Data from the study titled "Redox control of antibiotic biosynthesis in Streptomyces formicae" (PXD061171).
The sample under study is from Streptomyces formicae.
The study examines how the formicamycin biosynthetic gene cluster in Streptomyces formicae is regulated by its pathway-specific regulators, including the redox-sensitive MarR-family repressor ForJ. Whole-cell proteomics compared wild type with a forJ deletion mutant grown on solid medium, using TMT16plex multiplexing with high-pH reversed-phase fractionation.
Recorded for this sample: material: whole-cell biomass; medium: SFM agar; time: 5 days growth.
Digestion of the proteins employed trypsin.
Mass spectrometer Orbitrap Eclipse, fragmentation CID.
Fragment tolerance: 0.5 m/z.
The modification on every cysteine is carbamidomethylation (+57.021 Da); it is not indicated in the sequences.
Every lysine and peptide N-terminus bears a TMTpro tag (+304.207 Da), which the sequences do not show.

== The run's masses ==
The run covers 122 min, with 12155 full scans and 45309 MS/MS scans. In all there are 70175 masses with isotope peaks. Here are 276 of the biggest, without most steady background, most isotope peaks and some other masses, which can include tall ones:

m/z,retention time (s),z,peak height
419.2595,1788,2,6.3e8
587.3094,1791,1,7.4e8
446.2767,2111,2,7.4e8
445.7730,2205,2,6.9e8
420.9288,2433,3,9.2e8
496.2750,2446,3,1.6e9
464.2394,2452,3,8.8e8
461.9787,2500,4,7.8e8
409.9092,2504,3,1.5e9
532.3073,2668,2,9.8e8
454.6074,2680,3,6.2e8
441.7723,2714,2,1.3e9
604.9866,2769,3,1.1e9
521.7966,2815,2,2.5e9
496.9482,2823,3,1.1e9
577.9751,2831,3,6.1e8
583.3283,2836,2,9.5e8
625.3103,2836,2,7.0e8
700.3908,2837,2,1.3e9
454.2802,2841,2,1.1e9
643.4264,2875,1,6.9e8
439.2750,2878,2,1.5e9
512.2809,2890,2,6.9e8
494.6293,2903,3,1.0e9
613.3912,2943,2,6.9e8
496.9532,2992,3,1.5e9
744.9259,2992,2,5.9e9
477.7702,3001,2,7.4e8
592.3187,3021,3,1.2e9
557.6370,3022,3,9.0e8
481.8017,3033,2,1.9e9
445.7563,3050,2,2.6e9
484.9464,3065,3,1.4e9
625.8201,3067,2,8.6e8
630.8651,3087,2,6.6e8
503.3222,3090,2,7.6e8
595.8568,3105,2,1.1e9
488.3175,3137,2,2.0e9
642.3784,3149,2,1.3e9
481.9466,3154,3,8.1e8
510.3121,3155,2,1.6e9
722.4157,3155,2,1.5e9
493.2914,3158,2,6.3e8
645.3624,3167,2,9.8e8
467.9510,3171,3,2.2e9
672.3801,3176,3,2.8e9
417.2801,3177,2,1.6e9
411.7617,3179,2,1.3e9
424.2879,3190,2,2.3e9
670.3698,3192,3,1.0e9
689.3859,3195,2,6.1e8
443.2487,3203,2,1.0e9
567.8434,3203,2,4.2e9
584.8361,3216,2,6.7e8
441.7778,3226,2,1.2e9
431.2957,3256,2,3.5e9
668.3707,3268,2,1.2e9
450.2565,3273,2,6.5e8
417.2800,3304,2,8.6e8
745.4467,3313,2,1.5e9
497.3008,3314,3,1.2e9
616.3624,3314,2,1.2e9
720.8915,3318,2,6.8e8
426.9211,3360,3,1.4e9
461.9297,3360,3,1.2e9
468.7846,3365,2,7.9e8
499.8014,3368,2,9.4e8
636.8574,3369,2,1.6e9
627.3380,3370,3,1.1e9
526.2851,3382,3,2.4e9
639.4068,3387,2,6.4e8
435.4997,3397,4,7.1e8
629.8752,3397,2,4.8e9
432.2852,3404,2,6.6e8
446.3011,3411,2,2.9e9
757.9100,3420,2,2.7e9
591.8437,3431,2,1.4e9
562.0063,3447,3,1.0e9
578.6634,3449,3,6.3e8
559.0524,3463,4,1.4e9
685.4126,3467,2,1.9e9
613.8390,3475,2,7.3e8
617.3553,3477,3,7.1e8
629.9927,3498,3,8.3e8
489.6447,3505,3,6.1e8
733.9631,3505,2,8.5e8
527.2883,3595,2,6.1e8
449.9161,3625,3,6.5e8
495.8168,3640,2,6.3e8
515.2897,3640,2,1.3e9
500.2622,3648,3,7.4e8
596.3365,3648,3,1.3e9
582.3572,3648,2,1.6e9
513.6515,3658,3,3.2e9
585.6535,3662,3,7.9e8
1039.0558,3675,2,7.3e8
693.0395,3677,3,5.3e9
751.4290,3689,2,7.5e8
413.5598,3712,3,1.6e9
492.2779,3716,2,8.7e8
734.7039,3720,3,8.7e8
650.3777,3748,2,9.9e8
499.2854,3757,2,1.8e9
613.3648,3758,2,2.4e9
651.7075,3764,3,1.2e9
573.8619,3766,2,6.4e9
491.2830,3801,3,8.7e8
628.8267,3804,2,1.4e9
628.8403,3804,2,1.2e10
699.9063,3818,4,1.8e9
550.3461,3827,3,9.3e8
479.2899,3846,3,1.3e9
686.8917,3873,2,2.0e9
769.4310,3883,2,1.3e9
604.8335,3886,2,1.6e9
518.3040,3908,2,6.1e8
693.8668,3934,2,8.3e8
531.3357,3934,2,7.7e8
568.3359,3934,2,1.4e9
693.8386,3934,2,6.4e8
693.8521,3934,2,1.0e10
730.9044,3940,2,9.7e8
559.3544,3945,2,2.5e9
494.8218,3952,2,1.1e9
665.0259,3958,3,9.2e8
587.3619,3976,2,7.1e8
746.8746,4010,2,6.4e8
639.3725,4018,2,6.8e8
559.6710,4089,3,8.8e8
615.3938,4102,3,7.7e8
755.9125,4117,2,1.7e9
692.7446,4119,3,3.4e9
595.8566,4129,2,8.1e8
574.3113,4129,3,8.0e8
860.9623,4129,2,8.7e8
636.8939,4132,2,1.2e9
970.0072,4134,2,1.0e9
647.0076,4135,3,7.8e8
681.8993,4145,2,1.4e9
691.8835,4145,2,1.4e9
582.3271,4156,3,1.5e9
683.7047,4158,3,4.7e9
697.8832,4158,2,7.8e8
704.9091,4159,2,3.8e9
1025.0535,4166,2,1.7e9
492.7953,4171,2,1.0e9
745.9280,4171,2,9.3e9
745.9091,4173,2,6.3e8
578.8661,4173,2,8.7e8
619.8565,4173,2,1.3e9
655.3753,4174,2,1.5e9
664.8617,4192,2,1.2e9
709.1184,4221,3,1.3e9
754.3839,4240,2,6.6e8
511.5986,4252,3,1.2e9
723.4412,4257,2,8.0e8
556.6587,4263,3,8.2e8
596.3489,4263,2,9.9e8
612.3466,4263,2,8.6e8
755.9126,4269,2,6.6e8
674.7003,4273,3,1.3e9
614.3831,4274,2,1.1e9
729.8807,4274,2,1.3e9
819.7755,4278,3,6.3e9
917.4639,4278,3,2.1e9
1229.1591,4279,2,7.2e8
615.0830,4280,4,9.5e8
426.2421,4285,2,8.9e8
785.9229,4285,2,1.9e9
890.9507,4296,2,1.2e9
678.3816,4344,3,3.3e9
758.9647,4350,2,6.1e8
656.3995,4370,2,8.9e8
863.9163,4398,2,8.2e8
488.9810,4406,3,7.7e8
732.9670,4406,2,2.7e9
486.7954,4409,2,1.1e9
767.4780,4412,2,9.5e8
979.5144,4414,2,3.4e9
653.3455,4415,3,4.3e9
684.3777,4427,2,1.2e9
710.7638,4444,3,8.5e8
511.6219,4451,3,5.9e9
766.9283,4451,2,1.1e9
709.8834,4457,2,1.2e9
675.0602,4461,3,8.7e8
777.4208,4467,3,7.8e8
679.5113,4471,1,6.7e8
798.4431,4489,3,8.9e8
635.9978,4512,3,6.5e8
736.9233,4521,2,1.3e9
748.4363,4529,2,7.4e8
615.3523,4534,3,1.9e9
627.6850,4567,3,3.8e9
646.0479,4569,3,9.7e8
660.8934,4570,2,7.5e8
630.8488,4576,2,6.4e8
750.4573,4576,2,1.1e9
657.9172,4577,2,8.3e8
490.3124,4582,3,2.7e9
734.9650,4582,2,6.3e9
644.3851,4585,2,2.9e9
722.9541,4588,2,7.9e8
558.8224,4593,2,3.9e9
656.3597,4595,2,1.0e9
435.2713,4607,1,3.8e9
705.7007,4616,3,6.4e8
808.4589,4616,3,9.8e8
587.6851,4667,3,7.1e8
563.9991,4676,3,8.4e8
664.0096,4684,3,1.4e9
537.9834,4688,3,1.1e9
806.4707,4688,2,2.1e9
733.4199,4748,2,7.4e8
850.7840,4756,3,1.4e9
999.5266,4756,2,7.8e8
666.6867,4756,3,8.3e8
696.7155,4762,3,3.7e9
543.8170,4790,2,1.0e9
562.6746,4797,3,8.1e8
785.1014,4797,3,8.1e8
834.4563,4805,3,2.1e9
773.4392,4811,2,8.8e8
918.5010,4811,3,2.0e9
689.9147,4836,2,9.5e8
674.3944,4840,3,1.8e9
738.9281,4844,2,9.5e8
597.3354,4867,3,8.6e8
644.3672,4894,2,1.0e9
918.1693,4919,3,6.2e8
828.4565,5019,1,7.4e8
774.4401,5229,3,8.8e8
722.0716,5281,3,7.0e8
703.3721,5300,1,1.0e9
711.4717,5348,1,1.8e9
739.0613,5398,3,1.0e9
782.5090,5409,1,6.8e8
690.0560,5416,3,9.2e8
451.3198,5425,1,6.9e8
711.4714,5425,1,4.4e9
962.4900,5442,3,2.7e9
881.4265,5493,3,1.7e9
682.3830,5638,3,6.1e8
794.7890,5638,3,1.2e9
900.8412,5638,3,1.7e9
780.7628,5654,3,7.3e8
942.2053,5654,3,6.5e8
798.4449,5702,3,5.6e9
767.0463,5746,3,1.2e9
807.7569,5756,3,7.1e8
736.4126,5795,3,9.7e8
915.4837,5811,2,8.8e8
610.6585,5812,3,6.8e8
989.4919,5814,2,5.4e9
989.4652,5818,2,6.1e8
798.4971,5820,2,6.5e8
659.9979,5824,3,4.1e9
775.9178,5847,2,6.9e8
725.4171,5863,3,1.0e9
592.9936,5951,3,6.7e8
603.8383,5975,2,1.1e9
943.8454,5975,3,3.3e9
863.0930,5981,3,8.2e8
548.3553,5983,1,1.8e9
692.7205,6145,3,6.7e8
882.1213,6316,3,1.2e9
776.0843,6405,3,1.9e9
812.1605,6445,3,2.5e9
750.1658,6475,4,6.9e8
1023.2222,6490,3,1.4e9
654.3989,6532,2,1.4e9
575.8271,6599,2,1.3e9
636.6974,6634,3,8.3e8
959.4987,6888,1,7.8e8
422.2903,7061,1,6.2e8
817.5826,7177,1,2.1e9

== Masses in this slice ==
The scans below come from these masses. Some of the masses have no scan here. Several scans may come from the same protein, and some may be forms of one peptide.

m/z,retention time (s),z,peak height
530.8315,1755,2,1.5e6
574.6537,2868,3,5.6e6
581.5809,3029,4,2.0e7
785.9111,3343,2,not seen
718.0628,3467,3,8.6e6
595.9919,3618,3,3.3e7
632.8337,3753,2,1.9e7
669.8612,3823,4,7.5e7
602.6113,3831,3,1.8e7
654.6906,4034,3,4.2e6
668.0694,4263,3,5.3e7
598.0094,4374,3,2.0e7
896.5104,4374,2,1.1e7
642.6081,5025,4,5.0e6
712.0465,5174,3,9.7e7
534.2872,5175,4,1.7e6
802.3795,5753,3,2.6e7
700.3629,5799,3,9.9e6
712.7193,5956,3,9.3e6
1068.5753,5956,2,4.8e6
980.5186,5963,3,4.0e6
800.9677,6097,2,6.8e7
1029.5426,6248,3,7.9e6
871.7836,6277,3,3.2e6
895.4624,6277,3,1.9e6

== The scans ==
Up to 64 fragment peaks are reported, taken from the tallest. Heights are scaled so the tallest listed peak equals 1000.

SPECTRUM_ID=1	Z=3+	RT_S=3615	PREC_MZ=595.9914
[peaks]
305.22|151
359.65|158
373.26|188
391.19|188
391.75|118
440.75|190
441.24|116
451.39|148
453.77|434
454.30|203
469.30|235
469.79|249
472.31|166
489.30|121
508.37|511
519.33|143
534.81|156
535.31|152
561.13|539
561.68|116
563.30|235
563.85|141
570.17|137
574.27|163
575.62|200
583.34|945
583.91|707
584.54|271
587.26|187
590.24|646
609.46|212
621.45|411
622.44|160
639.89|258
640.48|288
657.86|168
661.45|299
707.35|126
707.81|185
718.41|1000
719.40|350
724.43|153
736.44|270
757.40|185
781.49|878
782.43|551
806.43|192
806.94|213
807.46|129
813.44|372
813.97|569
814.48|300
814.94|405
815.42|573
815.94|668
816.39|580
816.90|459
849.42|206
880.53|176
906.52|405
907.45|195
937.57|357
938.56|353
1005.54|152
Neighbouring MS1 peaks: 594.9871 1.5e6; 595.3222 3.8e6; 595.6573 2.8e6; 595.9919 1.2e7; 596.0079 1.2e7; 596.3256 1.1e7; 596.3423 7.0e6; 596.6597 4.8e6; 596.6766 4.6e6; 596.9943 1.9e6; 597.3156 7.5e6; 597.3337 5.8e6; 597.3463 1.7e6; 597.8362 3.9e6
Matches:
1) DVAAGMGVGDHVVVR (near certain)
Protein: Glutamate-1-semialdehyde aminotransferase (KY5_0147c, A0A291Q0Z0)
Ion assignments: 373.26: y3, 472.31: y4, 609.46: y5, 305.22: y5²⁺, 724.43: y6, 781.49: y7, 391.19: y7²⁺, 880.53: y8, 440.75: y8²⁺, 937.57: y9, 469.30: y9²⁺, 534.81: y10²⁺, 563.30: y11²⁺, 519.33: b2, 661.45: b4, 718.41: b5, 849.42: b6, 906.52: b7, 453.77: b7²⁺, 1005.54: b8, 657.86: b11²⁺, 806.43: b14²⁺, 707.35: b12²⁺ or y6-NH3, 590.24: p-H2O³⁺, 719.40: b5 isotope, 782.43: y7 isotope, 907.45: b7 isotope

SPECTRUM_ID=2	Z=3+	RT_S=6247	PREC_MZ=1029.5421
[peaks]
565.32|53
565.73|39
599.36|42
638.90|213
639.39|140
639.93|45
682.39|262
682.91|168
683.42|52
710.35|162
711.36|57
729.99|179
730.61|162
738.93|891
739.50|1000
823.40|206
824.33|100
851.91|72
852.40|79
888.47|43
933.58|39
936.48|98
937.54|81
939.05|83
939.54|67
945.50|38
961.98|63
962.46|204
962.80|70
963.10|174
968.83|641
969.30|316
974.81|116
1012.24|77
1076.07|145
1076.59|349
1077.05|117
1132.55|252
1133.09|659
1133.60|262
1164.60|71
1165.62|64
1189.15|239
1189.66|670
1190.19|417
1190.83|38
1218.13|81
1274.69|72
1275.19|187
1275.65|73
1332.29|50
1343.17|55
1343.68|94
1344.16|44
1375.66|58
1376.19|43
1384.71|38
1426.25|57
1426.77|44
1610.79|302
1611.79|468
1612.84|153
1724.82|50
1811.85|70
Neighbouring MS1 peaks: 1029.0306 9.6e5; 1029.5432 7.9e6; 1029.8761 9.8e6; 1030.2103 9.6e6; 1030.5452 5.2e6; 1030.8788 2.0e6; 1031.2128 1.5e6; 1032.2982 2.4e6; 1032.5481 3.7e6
Matches:
1) VREGVGNLFSLPEGYEVILGNGGSTAF (very likely)
Protein: Phosphoserine aminotransferase (serC, A0A291QAX7)
Ion assignments: 710.35: y8, 823.40: y9, 936.48: y10, 1164.60: y12, 1384.71: y14, 1610.79: y16, 565.32: b8²⁺, 638.90: b9²⁺, 682.39: b10²⁺, 738.93: b11²⁺, 851.91: b13²⁺, 962.46: b15²⁺, 1076.07: b17²⁺, 1133.09: b18²⁺, 1189.15: b19²⁺, 1218.13: b20²⁺, 1275.19: b21²⁺, 711.36: y8 isotope, 824.33: y9 isotope, 1165.62: y12 isotope

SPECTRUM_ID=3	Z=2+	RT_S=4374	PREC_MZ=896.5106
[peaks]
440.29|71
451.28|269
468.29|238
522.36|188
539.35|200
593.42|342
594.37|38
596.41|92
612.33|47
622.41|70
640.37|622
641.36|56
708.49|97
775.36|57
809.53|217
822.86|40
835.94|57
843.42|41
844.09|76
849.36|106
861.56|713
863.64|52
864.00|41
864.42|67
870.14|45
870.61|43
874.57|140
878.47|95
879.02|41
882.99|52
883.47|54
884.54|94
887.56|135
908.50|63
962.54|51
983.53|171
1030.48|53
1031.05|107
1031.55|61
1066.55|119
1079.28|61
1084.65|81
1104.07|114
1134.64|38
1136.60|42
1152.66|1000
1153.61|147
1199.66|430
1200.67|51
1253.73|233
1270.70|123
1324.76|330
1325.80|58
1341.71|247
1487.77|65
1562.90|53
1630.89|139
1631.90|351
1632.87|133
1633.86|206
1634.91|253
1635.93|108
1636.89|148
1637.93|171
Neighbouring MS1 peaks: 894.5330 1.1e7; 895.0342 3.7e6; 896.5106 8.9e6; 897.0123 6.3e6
Matches:
1) YATPFVTDAAK (near certain)
Protein: Phosphoserine aminotransferase (serC, A0A291QAX7)
Ion assignments: 451.28: y1, 522.36: y2, 593.42: y3, 708.49: y4, 809.53: y5, 908.50: y6, 1152.66: y8, 1253.73: y9, 1324.76: y10, 468.29: b1, 539.35: b2, 640.37: b3, 884.54: b5, 983.53: b6, 1084.65: b7, 1199.66: b8, 1270.70: b9, 1341.71: b10, 1134.64: y8-H2O, 622.41: b3-H2O, 1066.55: b7-H2O, 440.29: a1, 612.33: a3, 887.56: p-H2O²⁺, 594.37: y3 isotope, 641.36: b3 isotope, 1153.61: y8 isotope, 1200.67: b8 isotope, 1325.80: y10 isotope

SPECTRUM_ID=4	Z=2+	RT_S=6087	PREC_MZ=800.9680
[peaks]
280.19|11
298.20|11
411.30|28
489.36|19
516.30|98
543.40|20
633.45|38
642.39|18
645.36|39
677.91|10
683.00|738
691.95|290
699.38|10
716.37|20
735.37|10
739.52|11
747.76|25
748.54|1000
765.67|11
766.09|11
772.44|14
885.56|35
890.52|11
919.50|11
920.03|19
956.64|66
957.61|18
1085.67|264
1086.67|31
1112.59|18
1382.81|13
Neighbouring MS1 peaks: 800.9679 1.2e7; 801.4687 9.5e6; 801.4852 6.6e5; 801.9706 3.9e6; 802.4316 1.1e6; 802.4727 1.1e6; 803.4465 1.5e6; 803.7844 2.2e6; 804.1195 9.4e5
Matches:
1) LAPWLAEPTVIS (near certain)
Protein: Phosphoserine aminotransferase (serC, A0A291QAX7)
Ion assignments: 516.30: y5, 645.36: y6, 489.36: b2, 772.44: b4, 885.56: b5, 956.64: b6, 1085.67: b7, 1382.81: b10, 957.61: b6 isotope, 1086.67: b7 isotope

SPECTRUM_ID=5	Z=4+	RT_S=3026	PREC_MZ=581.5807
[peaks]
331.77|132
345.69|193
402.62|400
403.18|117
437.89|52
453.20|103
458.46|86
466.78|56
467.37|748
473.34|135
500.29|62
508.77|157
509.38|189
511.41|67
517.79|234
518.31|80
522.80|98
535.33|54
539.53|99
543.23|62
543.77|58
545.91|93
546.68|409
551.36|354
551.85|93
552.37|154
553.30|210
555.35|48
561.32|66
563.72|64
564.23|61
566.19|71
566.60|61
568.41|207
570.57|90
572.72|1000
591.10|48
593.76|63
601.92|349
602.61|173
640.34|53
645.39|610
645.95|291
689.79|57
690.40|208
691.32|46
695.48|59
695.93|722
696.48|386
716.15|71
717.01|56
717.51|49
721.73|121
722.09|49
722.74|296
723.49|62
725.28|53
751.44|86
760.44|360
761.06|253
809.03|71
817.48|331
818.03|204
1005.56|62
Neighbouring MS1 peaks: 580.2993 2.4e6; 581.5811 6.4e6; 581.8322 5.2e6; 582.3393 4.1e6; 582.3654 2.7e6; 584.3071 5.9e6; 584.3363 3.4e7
Matches:
1) FTHNETSTGVAAPVKR (near certain)
Protein: Phosphoserine aminotransferase (serC, A0A291QAX7)
Ion assignments: 437.89: y5²⁺, 473.34: y6²⁺, 522.80: y7²⁺, 551.36: y8²⁺, 601.92: y9²⁺, 645.39: y10²⁺, 695.93: y11²⁺, 760.44: y12²⁺, 817.48: y13²⁺, 553.30: b2, 690.40: b3, 345.69: b3²⁺, 467.37: b5²⁺, 517.79: b6²⁺, 561.32: b7²⁺, 640.34: b9²⁺, 689.79: b10²⁺, 725.28: b11²⁺, 535.33: b2-H2O, 402.62: b4²⁺ or y4²⁺, 691.32: b3 isotope

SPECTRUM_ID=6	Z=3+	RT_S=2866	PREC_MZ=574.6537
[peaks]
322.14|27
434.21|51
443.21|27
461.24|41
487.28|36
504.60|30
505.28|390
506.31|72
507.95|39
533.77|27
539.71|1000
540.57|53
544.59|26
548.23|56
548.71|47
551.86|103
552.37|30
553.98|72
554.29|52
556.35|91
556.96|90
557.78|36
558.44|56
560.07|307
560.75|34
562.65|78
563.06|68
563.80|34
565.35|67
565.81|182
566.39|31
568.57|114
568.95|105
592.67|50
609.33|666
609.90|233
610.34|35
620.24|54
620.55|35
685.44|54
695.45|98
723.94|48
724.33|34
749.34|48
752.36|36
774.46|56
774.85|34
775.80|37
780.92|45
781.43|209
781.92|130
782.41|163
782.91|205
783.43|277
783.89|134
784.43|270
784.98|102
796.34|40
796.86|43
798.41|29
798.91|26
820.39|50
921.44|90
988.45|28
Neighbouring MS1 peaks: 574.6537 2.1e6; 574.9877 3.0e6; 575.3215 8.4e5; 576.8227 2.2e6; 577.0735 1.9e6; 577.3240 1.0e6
Matches:
1) RLQVTAEDATGTR (near certain)
Protein: Glycolipid-binding domain-containing protein (KY5_6024c, A0A291QHG8)
Ion assignments: 434.21: y4, 505.28: y5, 620.24: y6, 749.34: y7, 820.39: y8, 921.44: y9, 551.86: b7²⁺, 609.33: b8²⁺, 695.45: b10²⁺, 723.94: b11²⁺, 774.46: b12²⁺, 565.81: y11-H2O²⁺, 556.35: b2-H2O, 685.44: b3-NH3, 783.43: b4-H2O, 568.95: p-H2O³⁺, 506.31: y5 isotope

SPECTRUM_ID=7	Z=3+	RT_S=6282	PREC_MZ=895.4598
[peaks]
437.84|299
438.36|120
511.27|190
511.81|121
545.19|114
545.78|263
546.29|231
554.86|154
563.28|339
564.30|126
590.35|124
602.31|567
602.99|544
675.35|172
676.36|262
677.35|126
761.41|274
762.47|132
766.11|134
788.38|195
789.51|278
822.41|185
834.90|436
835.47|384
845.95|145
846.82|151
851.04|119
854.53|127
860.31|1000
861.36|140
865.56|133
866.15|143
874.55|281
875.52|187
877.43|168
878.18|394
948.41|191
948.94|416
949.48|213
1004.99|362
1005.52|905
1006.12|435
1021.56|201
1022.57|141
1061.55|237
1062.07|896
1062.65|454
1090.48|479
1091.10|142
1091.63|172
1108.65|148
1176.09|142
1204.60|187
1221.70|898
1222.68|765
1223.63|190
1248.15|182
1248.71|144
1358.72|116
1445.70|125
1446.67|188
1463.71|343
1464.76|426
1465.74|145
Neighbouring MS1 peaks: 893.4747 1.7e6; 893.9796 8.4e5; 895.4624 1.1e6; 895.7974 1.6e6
Matches:
1) EGVGNLFSLPEGYEVILGNGGSTA (very likely)
Protein: Phosphoserine aminotransferase (serC, A0A291QAX7)
Ion assignments: 563.28: y7, 676.36: y8, 789.51: y9, 1463.71: y15, 590.35: b3, 761.41: b5, 874.55: b6, 1021.56: b7, 1108.65: b8, 1221.70: b9, 834.90: b13²⁺, 948.94: b15²⁺, 1005.52: b16²⁺, 1062.07: b17²⁺, 1090.48: b18²⁺, 1176.09: b20²⁺, 546.29: y7-NH3, 1445.70: y15-H2O, 1446.67: y15-NH3, 1204.60: b9-NH3 or b21²⁺, 564.30: y7 isotope, 677.35: y8 isotope, 762.47: b5 isotope, 875.52: b6 isotope, 1022.57: b7 isotope, 1222.68: b9 isotope

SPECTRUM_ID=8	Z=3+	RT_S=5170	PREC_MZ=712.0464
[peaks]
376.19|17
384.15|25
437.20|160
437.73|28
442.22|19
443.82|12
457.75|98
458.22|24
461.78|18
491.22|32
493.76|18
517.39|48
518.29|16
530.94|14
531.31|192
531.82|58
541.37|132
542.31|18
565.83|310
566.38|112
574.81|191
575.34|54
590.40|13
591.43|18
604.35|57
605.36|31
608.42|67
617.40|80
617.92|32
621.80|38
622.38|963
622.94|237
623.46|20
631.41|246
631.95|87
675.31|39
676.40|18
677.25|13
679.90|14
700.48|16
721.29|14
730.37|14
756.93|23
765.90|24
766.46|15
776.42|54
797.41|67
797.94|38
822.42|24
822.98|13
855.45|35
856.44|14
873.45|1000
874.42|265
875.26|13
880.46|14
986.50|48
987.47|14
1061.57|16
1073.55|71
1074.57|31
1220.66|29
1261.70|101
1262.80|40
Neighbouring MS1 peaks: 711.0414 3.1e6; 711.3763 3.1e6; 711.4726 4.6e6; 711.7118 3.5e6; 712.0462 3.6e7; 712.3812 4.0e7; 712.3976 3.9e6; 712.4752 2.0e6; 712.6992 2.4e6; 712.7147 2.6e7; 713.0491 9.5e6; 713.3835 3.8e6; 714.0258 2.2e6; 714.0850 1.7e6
Matches:
1) HVPEFFSLPTAIDNSR (near certain)
Protein: Phosphoserine aminotransferase (serC, A0A291QAX7)
Ion assignments: 491.22: y4, 604.35: y5, 675.31: y6, 776.42: y7, 873.45: y8, 437.20: y8²⁺, 986.50: y9, 1073.55: y10, 1220.66: y11, 797.41: y14²⁺, 541.37: b2, 384.15: b4²⁺, 457.75: b5²⁺, 531.31: b6²⁺, 574.81: b7²⁺, 1261.70: b8, 631.41: b8²⁺, 765.90: b11²⁺, 822.42: b12²⁺, 855.45: y8-H2O, 565.83: b7-H2O²⁺, 622.38: b8-H2O²⁺, 756.93: b11-H2O²⁺, 542.31: b2 isotope, 676.40: y6 isotope, 856.44: y8-H2O isotope, 874.42: y8 isotope, 987.47: y9 isotope, 1074.57: y10 isotope, 1262.80: b8 isotope

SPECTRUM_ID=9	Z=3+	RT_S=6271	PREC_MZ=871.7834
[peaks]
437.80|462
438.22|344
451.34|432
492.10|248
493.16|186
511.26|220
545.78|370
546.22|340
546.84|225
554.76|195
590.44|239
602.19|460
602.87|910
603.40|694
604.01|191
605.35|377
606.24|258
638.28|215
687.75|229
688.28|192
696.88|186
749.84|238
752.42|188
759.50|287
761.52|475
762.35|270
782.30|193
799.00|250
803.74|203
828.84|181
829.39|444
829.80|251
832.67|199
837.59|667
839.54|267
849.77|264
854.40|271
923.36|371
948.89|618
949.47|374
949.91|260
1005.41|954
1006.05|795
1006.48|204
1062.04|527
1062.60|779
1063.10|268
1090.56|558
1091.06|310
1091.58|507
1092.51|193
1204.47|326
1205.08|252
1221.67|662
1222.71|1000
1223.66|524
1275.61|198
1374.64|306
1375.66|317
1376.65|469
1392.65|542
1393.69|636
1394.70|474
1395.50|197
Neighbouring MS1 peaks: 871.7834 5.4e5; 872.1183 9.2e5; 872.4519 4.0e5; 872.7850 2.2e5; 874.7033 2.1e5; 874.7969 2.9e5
Against scan 7, this peptide measures about 71.03 Da lighter. The two peak together, so the shorter may have broken off the longer in the ion source. Recurring here: that scan's b3, b5, b9, b15²⁺, b16²⁺ and b17²⁺. Shifted by that mass: scan 7's y7 to 492.10 (y6 here), y8 to 605.35 (y7 here), y15 to 1392.65 (y14 here).
Matches:
1) EGVGNLFSLPEGYEVILGNGGST (toss-up)
Protein: Phosphoserine aminotransferase (serC, A0A291QAX7), if the peptide is right
Ion assignments: 492.10: y6, 605.35: y7, 1392.65: y14, 590.44: b3, 761.52: b5, 1221.67: b9, 948.89: b15²⁺, 1005.41: b16²⁺, 1062.04: b17²⁺, 1204.47: b21²⁺, 1090.56: b18²⁺ or b8-H2O, 762.35: b5 isotope

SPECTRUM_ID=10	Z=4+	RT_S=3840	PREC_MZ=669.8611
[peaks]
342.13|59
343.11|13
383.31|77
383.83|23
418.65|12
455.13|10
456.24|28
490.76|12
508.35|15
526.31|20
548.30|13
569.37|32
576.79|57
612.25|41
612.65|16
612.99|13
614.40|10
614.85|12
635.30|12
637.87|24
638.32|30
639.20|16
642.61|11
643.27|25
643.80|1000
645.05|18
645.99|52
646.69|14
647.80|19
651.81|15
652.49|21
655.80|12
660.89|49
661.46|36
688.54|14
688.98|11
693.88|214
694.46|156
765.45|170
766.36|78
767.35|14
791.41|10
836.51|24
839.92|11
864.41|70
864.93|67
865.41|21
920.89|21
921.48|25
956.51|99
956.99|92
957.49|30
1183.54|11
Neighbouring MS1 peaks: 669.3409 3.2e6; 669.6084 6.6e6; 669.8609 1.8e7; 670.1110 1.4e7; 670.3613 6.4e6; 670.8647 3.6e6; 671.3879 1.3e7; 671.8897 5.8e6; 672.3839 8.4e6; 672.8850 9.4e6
Matches:
1) AKGDDQYPEDLAPVISHGR (near certain)
Protein: Glutamate-1-semialdehyde aminotransferase (KY5_0147c, A0A291Q0Z0)
Ion assignments: 456.24: y4, 569.37: y5, 765.45: y7, 383.31: y7²⁺, 836.51: y8, 645.99: y12²⁺, 693.88: b7²⁺, 864.41: b10²⁺, 920.89: b11²⁺, 956.51: b12²⁺, 766.36: y7 isotope

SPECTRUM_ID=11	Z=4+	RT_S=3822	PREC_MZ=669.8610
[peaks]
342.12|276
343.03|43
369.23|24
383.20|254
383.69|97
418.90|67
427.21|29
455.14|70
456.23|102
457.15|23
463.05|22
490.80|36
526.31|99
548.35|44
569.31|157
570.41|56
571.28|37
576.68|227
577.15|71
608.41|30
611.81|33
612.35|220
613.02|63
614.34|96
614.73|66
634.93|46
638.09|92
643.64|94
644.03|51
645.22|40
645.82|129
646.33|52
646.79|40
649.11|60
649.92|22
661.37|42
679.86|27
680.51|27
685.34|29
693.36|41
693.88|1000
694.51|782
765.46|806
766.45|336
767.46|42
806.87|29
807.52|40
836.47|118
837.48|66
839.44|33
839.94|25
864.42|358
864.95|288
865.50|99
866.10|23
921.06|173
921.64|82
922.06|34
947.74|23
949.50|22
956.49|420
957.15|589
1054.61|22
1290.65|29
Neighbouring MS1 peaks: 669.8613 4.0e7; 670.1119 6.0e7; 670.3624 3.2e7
Same precursor as scan 10 and at about the same time. Shared peaks include scan 10's b11²⁺, b12²⁺, y4, y5, y7, y7²⁺, y8 and y12²⁺.
Matches:
1) AKGDDQYPEDLAPVISHGR (near certain)
Protein: Glutamate-1-semialdehyde aminotransferase (KY5_0147c, A0A291Q0Z0)
Ion assignments: 369.23: y3, 456.23: y4, 569.31: y5, 765.46: y7, 383.20: y7²⁺, 836.47: y8, 949.50: y9, 1290.65: y12, 645.82: y12²⁺, 490.80: b4²⁺, 548.35: b5²⁺, 612.35: b6²⁺, 693.88: b7²⁺, 806.87: b9²⁺, 864.42: b10²⁺, 921.06: b11²⁺, 956.49: b12²⁺, 1054.61: b14²⁺, 457.15: y4 isotope, 570.41: y5 isotope, 766.45: y7 isotope

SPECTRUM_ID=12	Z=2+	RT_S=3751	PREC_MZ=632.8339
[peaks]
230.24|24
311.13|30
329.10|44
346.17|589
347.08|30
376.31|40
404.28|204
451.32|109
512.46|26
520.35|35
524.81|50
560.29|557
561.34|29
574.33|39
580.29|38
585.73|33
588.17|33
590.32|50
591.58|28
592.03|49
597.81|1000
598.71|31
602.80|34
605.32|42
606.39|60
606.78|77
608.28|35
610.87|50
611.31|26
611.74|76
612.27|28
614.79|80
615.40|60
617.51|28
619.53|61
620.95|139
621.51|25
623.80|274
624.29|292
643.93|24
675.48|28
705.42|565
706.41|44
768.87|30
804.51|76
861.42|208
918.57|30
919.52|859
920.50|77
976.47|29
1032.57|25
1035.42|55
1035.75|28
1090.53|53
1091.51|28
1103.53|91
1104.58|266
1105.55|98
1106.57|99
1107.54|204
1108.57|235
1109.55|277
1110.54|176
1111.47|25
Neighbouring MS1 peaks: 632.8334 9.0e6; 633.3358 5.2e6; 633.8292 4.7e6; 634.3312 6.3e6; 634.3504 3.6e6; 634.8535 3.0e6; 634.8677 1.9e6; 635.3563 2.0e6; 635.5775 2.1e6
Matches:
1) VWDVDGNR (near certain)
Protein: Glutamate-1-semialdehyde aminotransferase (KY5_0147c, A0A291Q0Z0)
Ion assignments: 346.17: y3, 560.29: y5, 675.48: y6, 861.42: y7, 404.28: b1, 590.32: b2, 705.42: b3, 804.51: b4, 919.52: b5, 976.47: b6, 1090.53: b7, 376.31: a1, 623.80: p-H2O²⁺, 561.34: y5 isotope, 706.41: b3 isotope, 920.50: b5 isotope, 1091.51: b7 isotope

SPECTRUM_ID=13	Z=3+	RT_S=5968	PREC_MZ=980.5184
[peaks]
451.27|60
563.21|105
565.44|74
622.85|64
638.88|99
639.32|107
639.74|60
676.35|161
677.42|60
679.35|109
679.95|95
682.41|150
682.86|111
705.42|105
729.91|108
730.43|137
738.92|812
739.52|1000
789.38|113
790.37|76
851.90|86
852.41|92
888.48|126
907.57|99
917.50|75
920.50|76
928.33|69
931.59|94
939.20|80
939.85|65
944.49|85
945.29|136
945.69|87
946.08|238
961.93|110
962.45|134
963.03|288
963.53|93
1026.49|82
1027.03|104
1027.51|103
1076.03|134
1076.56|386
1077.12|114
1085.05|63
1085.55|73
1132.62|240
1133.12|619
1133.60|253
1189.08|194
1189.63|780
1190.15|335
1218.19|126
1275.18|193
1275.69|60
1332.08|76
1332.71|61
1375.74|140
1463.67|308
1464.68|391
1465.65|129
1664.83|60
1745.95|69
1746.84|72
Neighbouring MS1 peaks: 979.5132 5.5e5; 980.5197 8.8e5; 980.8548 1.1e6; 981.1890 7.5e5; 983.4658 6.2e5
Against scan 2, the neutral mass is about 147.07 Da lighter. Recurring here: scan 2's b8²⁺, b9²⁺, b10²⁺, b11²⁺, b17²⁺, b18²⁺, b19²⁺ and b21²⁺. Moved by the same mass: that scan's y8 to 563.21 (y7 here), y9 to 676.35 (y8 here), y10 to 789.38 (y9 here), y16 to 1463.67 (y15 here).
Matches:
1) VREGVGNLFSLPEGYEVILGNGGSTA (very likely)
Protein: Phosphoserine aminotransferase (serC, A0A291QAX7)
Ion assignments: 563.21: y7, 676.35: y8, 789.38: y9, 888.48: y10, 1463.67: y15, 565.44: b8²⁺, 639.32: b9²⁺, 682.41: b10²⁺, 738.92: b11²⁺, 852.41: b13²⁺, 961.93: b15²⁺, 1027.03: b16²⁺, 1076.56: b17²⁺, 1132.62: b18²⁺, 1189.63: b19²⁺, 1275.18: b21²⁺, 1332.08: b23²⁺, 677.42: y8 isotope

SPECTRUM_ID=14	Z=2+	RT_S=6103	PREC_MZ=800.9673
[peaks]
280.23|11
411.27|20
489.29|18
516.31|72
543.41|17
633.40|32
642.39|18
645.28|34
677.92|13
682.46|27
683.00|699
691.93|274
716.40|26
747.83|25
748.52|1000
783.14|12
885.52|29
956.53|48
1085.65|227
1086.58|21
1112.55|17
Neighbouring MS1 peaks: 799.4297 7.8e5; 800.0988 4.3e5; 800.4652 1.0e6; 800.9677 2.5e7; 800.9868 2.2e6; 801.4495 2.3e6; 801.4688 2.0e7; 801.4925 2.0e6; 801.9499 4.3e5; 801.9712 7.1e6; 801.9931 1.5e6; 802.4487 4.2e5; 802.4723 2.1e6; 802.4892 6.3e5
Same precursor as scan 4 and at about the same time. Shared peaks include that scan's b2, b5, b6, b7, y5 and y6.
Matches:
1) LAPWLAEPTVIS (very likely)
Protein: Phosphoserine aminotransferase (serC, A0A291QAX7)
Ion assignments: 516.31: y5, 645.28: y6, 716.40: y7, 1112.55: y10, 489.29: b2, 885.52: b5, 956.53: b6, 1085.65: b7, 1086.58: b7 isotope

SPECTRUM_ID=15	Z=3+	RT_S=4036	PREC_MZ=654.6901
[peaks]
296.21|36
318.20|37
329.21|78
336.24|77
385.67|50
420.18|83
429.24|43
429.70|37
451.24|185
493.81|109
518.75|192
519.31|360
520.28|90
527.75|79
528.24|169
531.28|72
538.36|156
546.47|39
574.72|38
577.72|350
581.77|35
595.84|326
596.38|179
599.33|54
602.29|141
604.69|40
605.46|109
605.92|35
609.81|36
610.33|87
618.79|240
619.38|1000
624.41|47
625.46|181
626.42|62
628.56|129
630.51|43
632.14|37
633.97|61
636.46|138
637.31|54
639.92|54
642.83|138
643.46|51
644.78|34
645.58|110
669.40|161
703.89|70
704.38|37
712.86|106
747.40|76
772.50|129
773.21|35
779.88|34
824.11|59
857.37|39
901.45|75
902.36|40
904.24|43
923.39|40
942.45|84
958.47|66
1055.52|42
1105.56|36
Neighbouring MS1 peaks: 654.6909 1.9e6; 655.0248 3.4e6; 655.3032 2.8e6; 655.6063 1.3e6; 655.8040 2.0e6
Matches:
1) SQHLSFGEFSSK (near certain)
Protein: Phosphoserine aminotransferase (serC, A0A291QAX7)
Ion assignments: 451.24: y1, 538.36: y2, 625.46: y3, 772.50: y4, 901.45: y5, 958.47: y6, 1105.56: y7, 329.21: b3²⁺, 429.24: b5²⁺, 531.28: b7²⁺, 595.84: b8²⁺, 669.40: b9²⁺, 493.81: b6-H2O²⁺, 712.86: b10²⁺ or y10-H2O²⁺, 626.42: y3 isotope, 902.36: y5 isotope

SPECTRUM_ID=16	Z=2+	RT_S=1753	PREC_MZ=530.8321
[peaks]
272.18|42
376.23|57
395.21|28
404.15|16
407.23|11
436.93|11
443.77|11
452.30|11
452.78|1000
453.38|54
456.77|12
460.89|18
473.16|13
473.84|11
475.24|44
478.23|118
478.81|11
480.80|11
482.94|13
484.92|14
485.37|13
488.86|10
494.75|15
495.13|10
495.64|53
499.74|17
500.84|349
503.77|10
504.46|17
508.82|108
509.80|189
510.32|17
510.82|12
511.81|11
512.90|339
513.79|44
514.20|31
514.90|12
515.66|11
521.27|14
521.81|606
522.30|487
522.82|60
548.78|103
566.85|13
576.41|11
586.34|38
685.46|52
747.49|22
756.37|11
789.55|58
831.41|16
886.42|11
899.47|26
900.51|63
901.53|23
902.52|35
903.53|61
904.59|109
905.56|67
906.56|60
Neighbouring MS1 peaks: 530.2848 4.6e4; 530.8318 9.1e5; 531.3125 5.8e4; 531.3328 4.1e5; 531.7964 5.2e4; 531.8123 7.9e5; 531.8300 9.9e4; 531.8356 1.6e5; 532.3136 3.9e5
Matches:
1) AVTGRPR (very likely)
Protein: Glutamate-1-semialdehyde aminotransferase (KY5_0147c, A0A291Q0Z0)
Ion assignments: 272.18: y2, 586.34: y5, 685.46: y6, 376.23: b1, 475.24: b2, 789.55: b5, 521.81: p-H2O²⁺

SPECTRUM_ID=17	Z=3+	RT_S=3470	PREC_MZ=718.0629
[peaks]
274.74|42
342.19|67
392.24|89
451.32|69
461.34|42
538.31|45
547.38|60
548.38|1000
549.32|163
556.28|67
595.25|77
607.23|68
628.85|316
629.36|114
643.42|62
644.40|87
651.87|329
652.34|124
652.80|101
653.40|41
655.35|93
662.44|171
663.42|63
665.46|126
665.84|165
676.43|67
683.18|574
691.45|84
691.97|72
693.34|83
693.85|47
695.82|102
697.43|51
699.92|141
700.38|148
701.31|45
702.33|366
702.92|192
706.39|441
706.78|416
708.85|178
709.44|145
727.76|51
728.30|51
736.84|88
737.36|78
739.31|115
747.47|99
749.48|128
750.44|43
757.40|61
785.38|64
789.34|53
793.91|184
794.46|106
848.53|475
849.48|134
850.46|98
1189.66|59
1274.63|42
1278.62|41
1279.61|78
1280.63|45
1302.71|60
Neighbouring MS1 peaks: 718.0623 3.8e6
Matches:
1) GVGGTATPEDITSNPK (near certain)
Protein: Lipoprotein (KY5_1343c, A0A291Q3Q5)
Ion assignments: 451.32: y1, 548.38: y2, 274.74: y2²⁺, 662.44: y3, 749.48: y4, 739.31: y11²⁺, 789.34: y12²⁺, 461.34: b2, 676.43: b5, 747.47: b6, 848.53: b7, 1189.66: b10, 1302.71: b11, 651.87: b11²⁺, 702.33: b12²⁺, 693.34: b12-H2O²⁺, 736.84: b13-H2O²⁺, 793.91: b14-H2O²⁺, 547.38: a4, 549.32: y2 isotope, 663.42: y3 isotope, 750.44: y4 isotope, 849.48: b7 isotope

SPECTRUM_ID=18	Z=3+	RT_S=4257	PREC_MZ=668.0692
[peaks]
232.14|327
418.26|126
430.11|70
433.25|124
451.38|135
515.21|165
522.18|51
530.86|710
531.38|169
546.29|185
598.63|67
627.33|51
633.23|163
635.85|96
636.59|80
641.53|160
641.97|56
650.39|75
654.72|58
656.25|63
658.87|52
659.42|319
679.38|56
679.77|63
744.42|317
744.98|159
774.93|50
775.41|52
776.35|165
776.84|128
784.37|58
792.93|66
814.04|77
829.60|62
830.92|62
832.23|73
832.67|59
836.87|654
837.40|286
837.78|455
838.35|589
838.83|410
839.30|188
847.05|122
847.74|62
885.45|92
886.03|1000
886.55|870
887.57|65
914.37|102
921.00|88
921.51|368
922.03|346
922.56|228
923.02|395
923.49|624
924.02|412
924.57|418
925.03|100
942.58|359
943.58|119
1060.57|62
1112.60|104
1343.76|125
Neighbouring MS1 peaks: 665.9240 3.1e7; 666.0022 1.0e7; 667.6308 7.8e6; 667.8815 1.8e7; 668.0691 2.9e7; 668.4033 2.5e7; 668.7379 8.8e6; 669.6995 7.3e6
Matches:
1) IQIPADIKPADGR (near certain)
Protein: Phosphoserine aminotransferase (serC, A0A291QAX7)
Ion assignments: 232.14: y2, 515.21: y5, 1060.57: y7, 530.86: y7²⁺, 1343.76: y10, 546.29: b2, 659.42: b3, 942.58: b6, 744.42: b8²⁺, 886.03: b11²⁺, 914.37: b12²⁺, 418.26: b1 or y4, 943.58: b6 isotope

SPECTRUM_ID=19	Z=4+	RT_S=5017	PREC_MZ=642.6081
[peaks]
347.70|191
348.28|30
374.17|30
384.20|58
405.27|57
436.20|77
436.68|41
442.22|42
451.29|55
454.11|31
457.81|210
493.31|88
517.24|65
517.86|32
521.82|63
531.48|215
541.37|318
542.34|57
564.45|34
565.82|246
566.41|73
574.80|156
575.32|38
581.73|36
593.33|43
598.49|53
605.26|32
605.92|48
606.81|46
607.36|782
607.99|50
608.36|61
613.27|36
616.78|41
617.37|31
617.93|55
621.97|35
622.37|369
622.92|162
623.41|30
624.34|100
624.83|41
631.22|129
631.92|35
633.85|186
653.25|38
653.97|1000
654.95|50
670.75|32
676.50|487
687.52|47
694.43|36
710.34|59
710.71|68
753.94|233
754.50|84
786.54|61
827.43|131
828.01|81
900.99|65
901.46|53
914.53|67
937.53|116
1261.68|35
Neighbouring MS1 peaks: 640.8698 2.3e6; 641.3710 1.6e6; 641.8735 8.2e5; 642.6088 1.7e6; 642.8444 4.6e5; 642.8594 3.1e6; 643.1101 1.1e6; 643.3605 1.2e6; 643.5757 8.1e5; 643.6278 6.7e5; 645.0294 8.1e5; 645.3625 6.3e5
Against scan 8, this peptide measures about 433.29 Da heavier. The peaks in common include scan 8's b2, b5²⁺, b6²⁺, b7²⁺, b8 and b8²⁺. Moved by the same mass, divided by the ion's charge: that scan's y8²⁺ to 653.97 (y9²⁺ here).
Matches:
1) HVPEFFSLPTAIDN[Deamidated]SRK (near certain)
Protein: Phosphoserine aminotransferase (serC, A0A291QAX7)
Ion assignments: 451.29: y1, 607.36: y2, 694.43: y3, 347.70: y3²⁺, 653.97: y9²⁺, 710.71: y10²⁺, 753.94: y11²⁺, 827.43: y12²⁺, 900.99: y13²⁺, 442.22: b1, 541.37: b2, 914.53: b5, 457.81: b5²⁺, 531.48: b6²⁺, 574.80: b7²⁺, 1261.68: b8, 631.22: b8²⁺, 937.53: b14²⁺, 622.37: b8-H2O²⁺, 676.50: y15³⁺ or y3-H2O, 542.34: b2 isotope

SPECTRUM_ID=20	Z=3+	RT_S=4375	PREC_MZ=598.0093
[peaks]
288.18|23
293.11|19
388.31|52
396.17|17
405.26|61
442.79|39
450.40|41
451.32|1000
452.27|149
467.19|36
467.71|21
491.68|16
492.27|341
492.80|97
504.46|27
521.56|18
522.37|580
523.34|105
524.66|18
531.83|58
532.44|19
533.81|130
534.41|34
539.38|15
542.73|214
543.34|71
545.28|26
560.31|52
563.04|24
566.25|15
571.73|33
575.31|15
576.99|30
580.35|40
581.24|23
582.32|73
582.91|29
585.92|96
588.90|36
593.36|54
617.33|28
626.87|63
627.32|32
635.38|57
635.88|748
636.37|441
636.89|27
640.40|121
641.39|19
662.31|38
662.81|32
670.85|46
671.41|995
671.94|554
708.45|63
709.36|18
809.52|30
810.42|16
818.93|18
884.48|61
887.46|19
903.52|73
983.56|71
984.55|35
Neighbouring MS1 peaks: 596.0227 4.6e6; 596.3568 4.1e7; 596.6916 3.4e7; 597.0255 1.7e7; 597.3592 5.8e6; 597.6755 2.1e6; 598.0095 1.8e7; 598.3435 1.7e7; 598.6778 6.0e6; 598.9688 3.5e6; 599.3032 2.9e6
The same neutral mass as scan 3, in a different charge state and at about the same time. The peaks in common include that scan's b3, b5, b6, y1, y2, y3, y4 and y5.
Matches:
1) YATPFVTDAAK (near certain)
Protein: Phosphoserine aminotransferase (serC, A0A291QAX7)
Ion assignments: 451.32: y1, 522.37: y2, 593.36: y3, 708.45: y4, 809.52: y5, 405.26: y5²⁺, 576.99: y8²⁺, 640.40: b3, 884.48: b5, 442.79: b5²⁺, 983.56: b6, 492.27: b6²⁺, 542.73: b7²⁺, 635.88: b9²⁺, 671.41: b10²⁺, 533.81: b7-H2O²⁺, 452.27: y1 isotope, 523.34: y2 isotope, 641.39: b3 isotope, 709.36: y4 isotope, 810.42: y5 isotope, 984.55: b6 isotope

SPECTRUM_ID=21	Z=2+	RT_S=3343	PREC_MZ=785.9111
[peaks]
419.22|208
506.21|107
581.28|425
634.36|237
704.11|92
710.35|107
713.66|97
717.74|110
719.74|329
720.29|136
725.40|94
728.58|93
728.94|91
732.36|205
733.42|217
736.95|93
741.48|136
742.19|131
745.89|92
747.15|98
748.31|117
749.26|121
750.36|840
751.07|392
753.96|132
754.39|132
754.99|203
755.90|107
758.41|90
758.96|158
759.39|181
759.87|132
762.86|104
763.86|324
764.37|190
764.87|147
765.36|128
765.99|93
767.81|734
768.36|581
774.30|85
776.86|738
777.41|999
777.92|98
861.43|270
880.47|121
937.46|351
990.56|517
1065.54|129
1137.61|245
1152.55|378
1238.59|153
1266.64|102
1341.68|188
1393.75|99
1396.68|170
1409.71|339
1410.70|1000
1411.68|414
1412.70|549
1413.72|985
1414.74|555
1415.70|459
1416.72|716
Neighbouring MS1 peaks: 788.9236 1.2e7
Matches:
1) NSQGGLEFTTGR (near certain)
Protein: Phosphoserine aminotransferase (serC, A0A291QAX7)
Ion assignments: 581.28: y5, 710.35: y6, 880.47: y8, 937.46: y9, 1065.54: y10, 1152.55: y11, 419.22: b1, 506.21: b2, 634.36: b3, 748.31: b5, 861.43: b6, 990.56: b7, 1137.61: b8, 1238.59: b9, 1396.68: b11, 720.29: a5, 776.86: p-H2O²⁺

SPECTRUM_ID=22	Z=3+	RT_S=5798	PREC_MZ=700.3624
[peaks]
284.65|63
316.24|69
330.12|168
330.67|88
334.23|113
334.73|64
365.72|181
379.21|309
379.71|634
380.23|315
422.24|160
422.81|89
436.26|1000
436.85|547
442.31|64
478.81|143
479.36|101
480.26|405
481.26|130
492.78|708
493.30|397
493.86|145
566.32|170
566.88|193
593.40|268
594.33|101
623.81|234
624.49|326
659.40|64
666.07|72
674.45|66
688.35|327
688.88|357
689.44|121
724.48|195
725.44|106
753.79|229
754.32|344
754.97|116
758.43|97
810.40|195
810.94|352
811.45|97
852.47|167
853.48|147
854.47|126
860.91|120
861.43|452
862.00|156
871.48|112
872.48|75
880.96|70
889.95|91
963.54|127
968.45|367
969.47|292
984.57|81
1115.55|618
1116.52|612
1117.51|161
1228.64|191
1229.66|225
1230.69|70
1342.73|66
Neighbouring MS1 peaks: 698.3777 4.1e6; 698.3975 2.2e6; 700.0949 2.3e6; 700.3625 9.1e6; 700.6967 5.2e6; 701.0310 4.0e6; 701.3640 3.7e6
Matches:
1) HGCVLIFDEMITGFR (near certain)
Protein: Glutamate-1-semialdehyde aminotransferase (KY5_0147c, A0A291Q0Z0)
Ion assignments: 379.21: y3, 480.26: y4, 593.40: y5, 724.48: y6, 968.45: y8, 1115.55: y9, 1228.64: y10, 442.31: b1, 659.40: b3, 330.12: b3²⁺, 758.43: b4, 379.71: b4²⁺, 871.48: b5, 436.26: b5²⁺, 984.57: b6, 492.78: b6²⁺, 566.32: b7²⁺, 623.81: b8²⁺, 688.35: b9²⁺, 754.32: b10²⁺, 810.40: b11²⁺, 861.43: b12²⁺, 889.95: b13²⁺, 481.26: y4 isotope, 594.33: y5 isotope, 725.44: y6 isotope, 872.48: b5 isotope

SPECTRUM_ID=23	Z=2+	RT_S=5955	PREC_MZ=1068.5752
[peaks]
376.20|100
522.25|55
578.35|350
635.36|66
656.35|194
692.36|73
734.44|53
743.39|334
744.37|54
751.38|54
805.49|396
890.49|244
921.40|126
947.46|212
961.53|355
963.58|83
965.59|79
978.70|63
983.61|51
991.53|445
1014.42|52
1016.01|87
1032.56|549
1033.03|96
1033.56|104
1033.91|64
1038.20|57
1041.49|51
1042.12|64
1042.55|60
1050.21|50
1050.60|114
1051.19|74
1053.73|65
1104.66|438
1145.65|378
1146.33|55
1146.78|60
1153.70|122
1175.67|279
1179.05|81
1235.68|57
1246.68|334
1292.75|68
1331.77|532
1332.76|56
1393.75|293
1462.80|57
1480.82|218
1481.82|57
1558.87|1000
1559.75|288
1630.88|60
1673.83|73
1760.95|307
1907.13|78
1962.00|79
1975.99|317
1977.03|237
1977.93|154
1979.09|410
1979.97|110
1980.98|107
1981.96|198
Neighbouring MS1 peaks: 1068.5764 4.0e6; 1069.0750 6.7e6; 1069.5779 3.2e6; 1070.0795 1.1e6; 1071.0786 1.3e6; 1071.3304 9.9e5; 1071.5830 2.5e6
Matches:
1) ASDGGLWIAAFSPAAIER (near certain)
Protein: Phosphoserine aminotransferase (serC, A0A291QAX7)
Ion assignments: 656.35: y6, 743.39: y7, 890.49: y8, 961.53: y9, 1032.56: y10, 1145.65: y11, 1331.77: y12, 751.38: y14²⁺, 1558.87: y15, 1673.83: y16, 1760.95: y17, 376.20: b1, 578.35: b3, 635.36: b4, 692.36: b5, 805.49: b6, 991.53: b7, 1104.66: b8, 1175.67: b9, 1246.68: b10, 1393.75: b11, 1480.82: b12, 1962.00: b17, 1014.42: y10-H2O, 1462.80: b12-H2O, 1630.88: b14-H2O, 963.58: a7, 744.37: y7 isotope, 1332.76: y12 isotope, 1481.82: b12 isotope, 1559.75: y15 isotope

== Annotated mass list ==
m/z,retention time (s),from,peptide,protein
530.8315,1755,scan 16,AVTGRPR,Glutamate-1-semialdehyde aminotransferase (A0A291Q0Z0)
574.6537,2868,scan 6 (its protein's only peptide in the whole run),RLQVTAEDATGTR,Glycolipid-binding domain-containing protein (A0A291QHG8) (rests on one peptide)
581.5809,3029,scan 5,FTHNETSTGVAAPVKR,serC
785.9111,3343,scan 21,NSQGGLEFTTGR,serC
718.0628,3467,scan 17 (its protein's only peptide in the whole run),GVGGTATPEDITSNPK,Lipoprotein (A0A291Q3Q5) (rests on one peptide)
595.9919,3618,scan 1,DVAAGMGVGDHVVVR,Glutamate-1-semialdehyde aminotransferase (A0A291Q0Z0)
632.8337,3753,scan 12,VWDVDGNR,Glutamate-1-semialdehyde aminotransferase (A0A291Q0Z0)
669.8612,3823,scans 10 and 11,AKGDDQYPEDLAPVISHGR,Glutamate-1-semialdehyde aminotransferase (A0A291Q0Z0)
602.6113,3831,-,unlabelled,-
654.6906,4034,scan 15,SQHLSFGEFSSK,serC
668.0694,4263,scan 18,IQIPADIKPADGR,serC
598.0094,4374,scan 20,YATPFVTDAAK,serC
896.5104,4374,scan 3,YATPFVTDAAK,serC
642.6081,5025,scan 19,HVPEFFSLPTAIDN[Deamidated]SRK,serC
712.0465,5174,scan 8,HVPEFFSLPTAIDNSR,serC
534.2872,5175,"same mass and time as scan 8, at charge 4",HVPEFFSLPTAIDNSR,serC
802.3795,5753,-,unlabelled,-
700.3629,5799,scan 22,HGCVLIFDEMITGFR,Glutamate-1-semialdehyde aminotransferase (A0A291Q0Z0)
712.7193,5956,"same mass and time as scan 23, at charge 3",ASDGGLWIAAFSPAAIER,serC
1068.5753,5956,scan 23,ASDGGLWIAAFSPAAIER,serC
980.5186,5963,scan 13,VREGVGNLFSLPEGYEVILGNGGSTA,serC
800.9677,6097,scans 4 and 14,LAPWLAEPTVIS,serC
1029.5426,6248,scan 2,VREGVGNLFSLPEGYEVILGNGGSTAF,serC
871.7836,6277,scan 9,EGVGNLFSLPEGYEVILGNGGST (uncertain),"serC, if the peptide is right"
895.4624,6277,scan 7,EGVGNLFSLPEGYEVILGNGGSTA,serC

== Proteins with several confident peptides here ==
- Scans 1, 10, 11, 12, 16 and 22: 5 peptides of Glutamate-1-semialdehyde aminotransferase (KY5_0147c, A0A291Q0Z0). These scans cover residues 39-57, 61-68, 145-151, 235-249 and 346-360 of its 450 residues.
- Scans 2, 3, 4, 5, 7, 8, 13, 14, 15, 18, 19, 20, 21 and 23: 12 peptides of Phosphoserine aminotransferase (serC, A0A291QAX7). These scans cover residues 4-16, 56-82, 95-106, 113-124, 144-159, 199-216, 226-242, 265-276 and 293-303 of its 372 residues. Scan 9 may belong here too.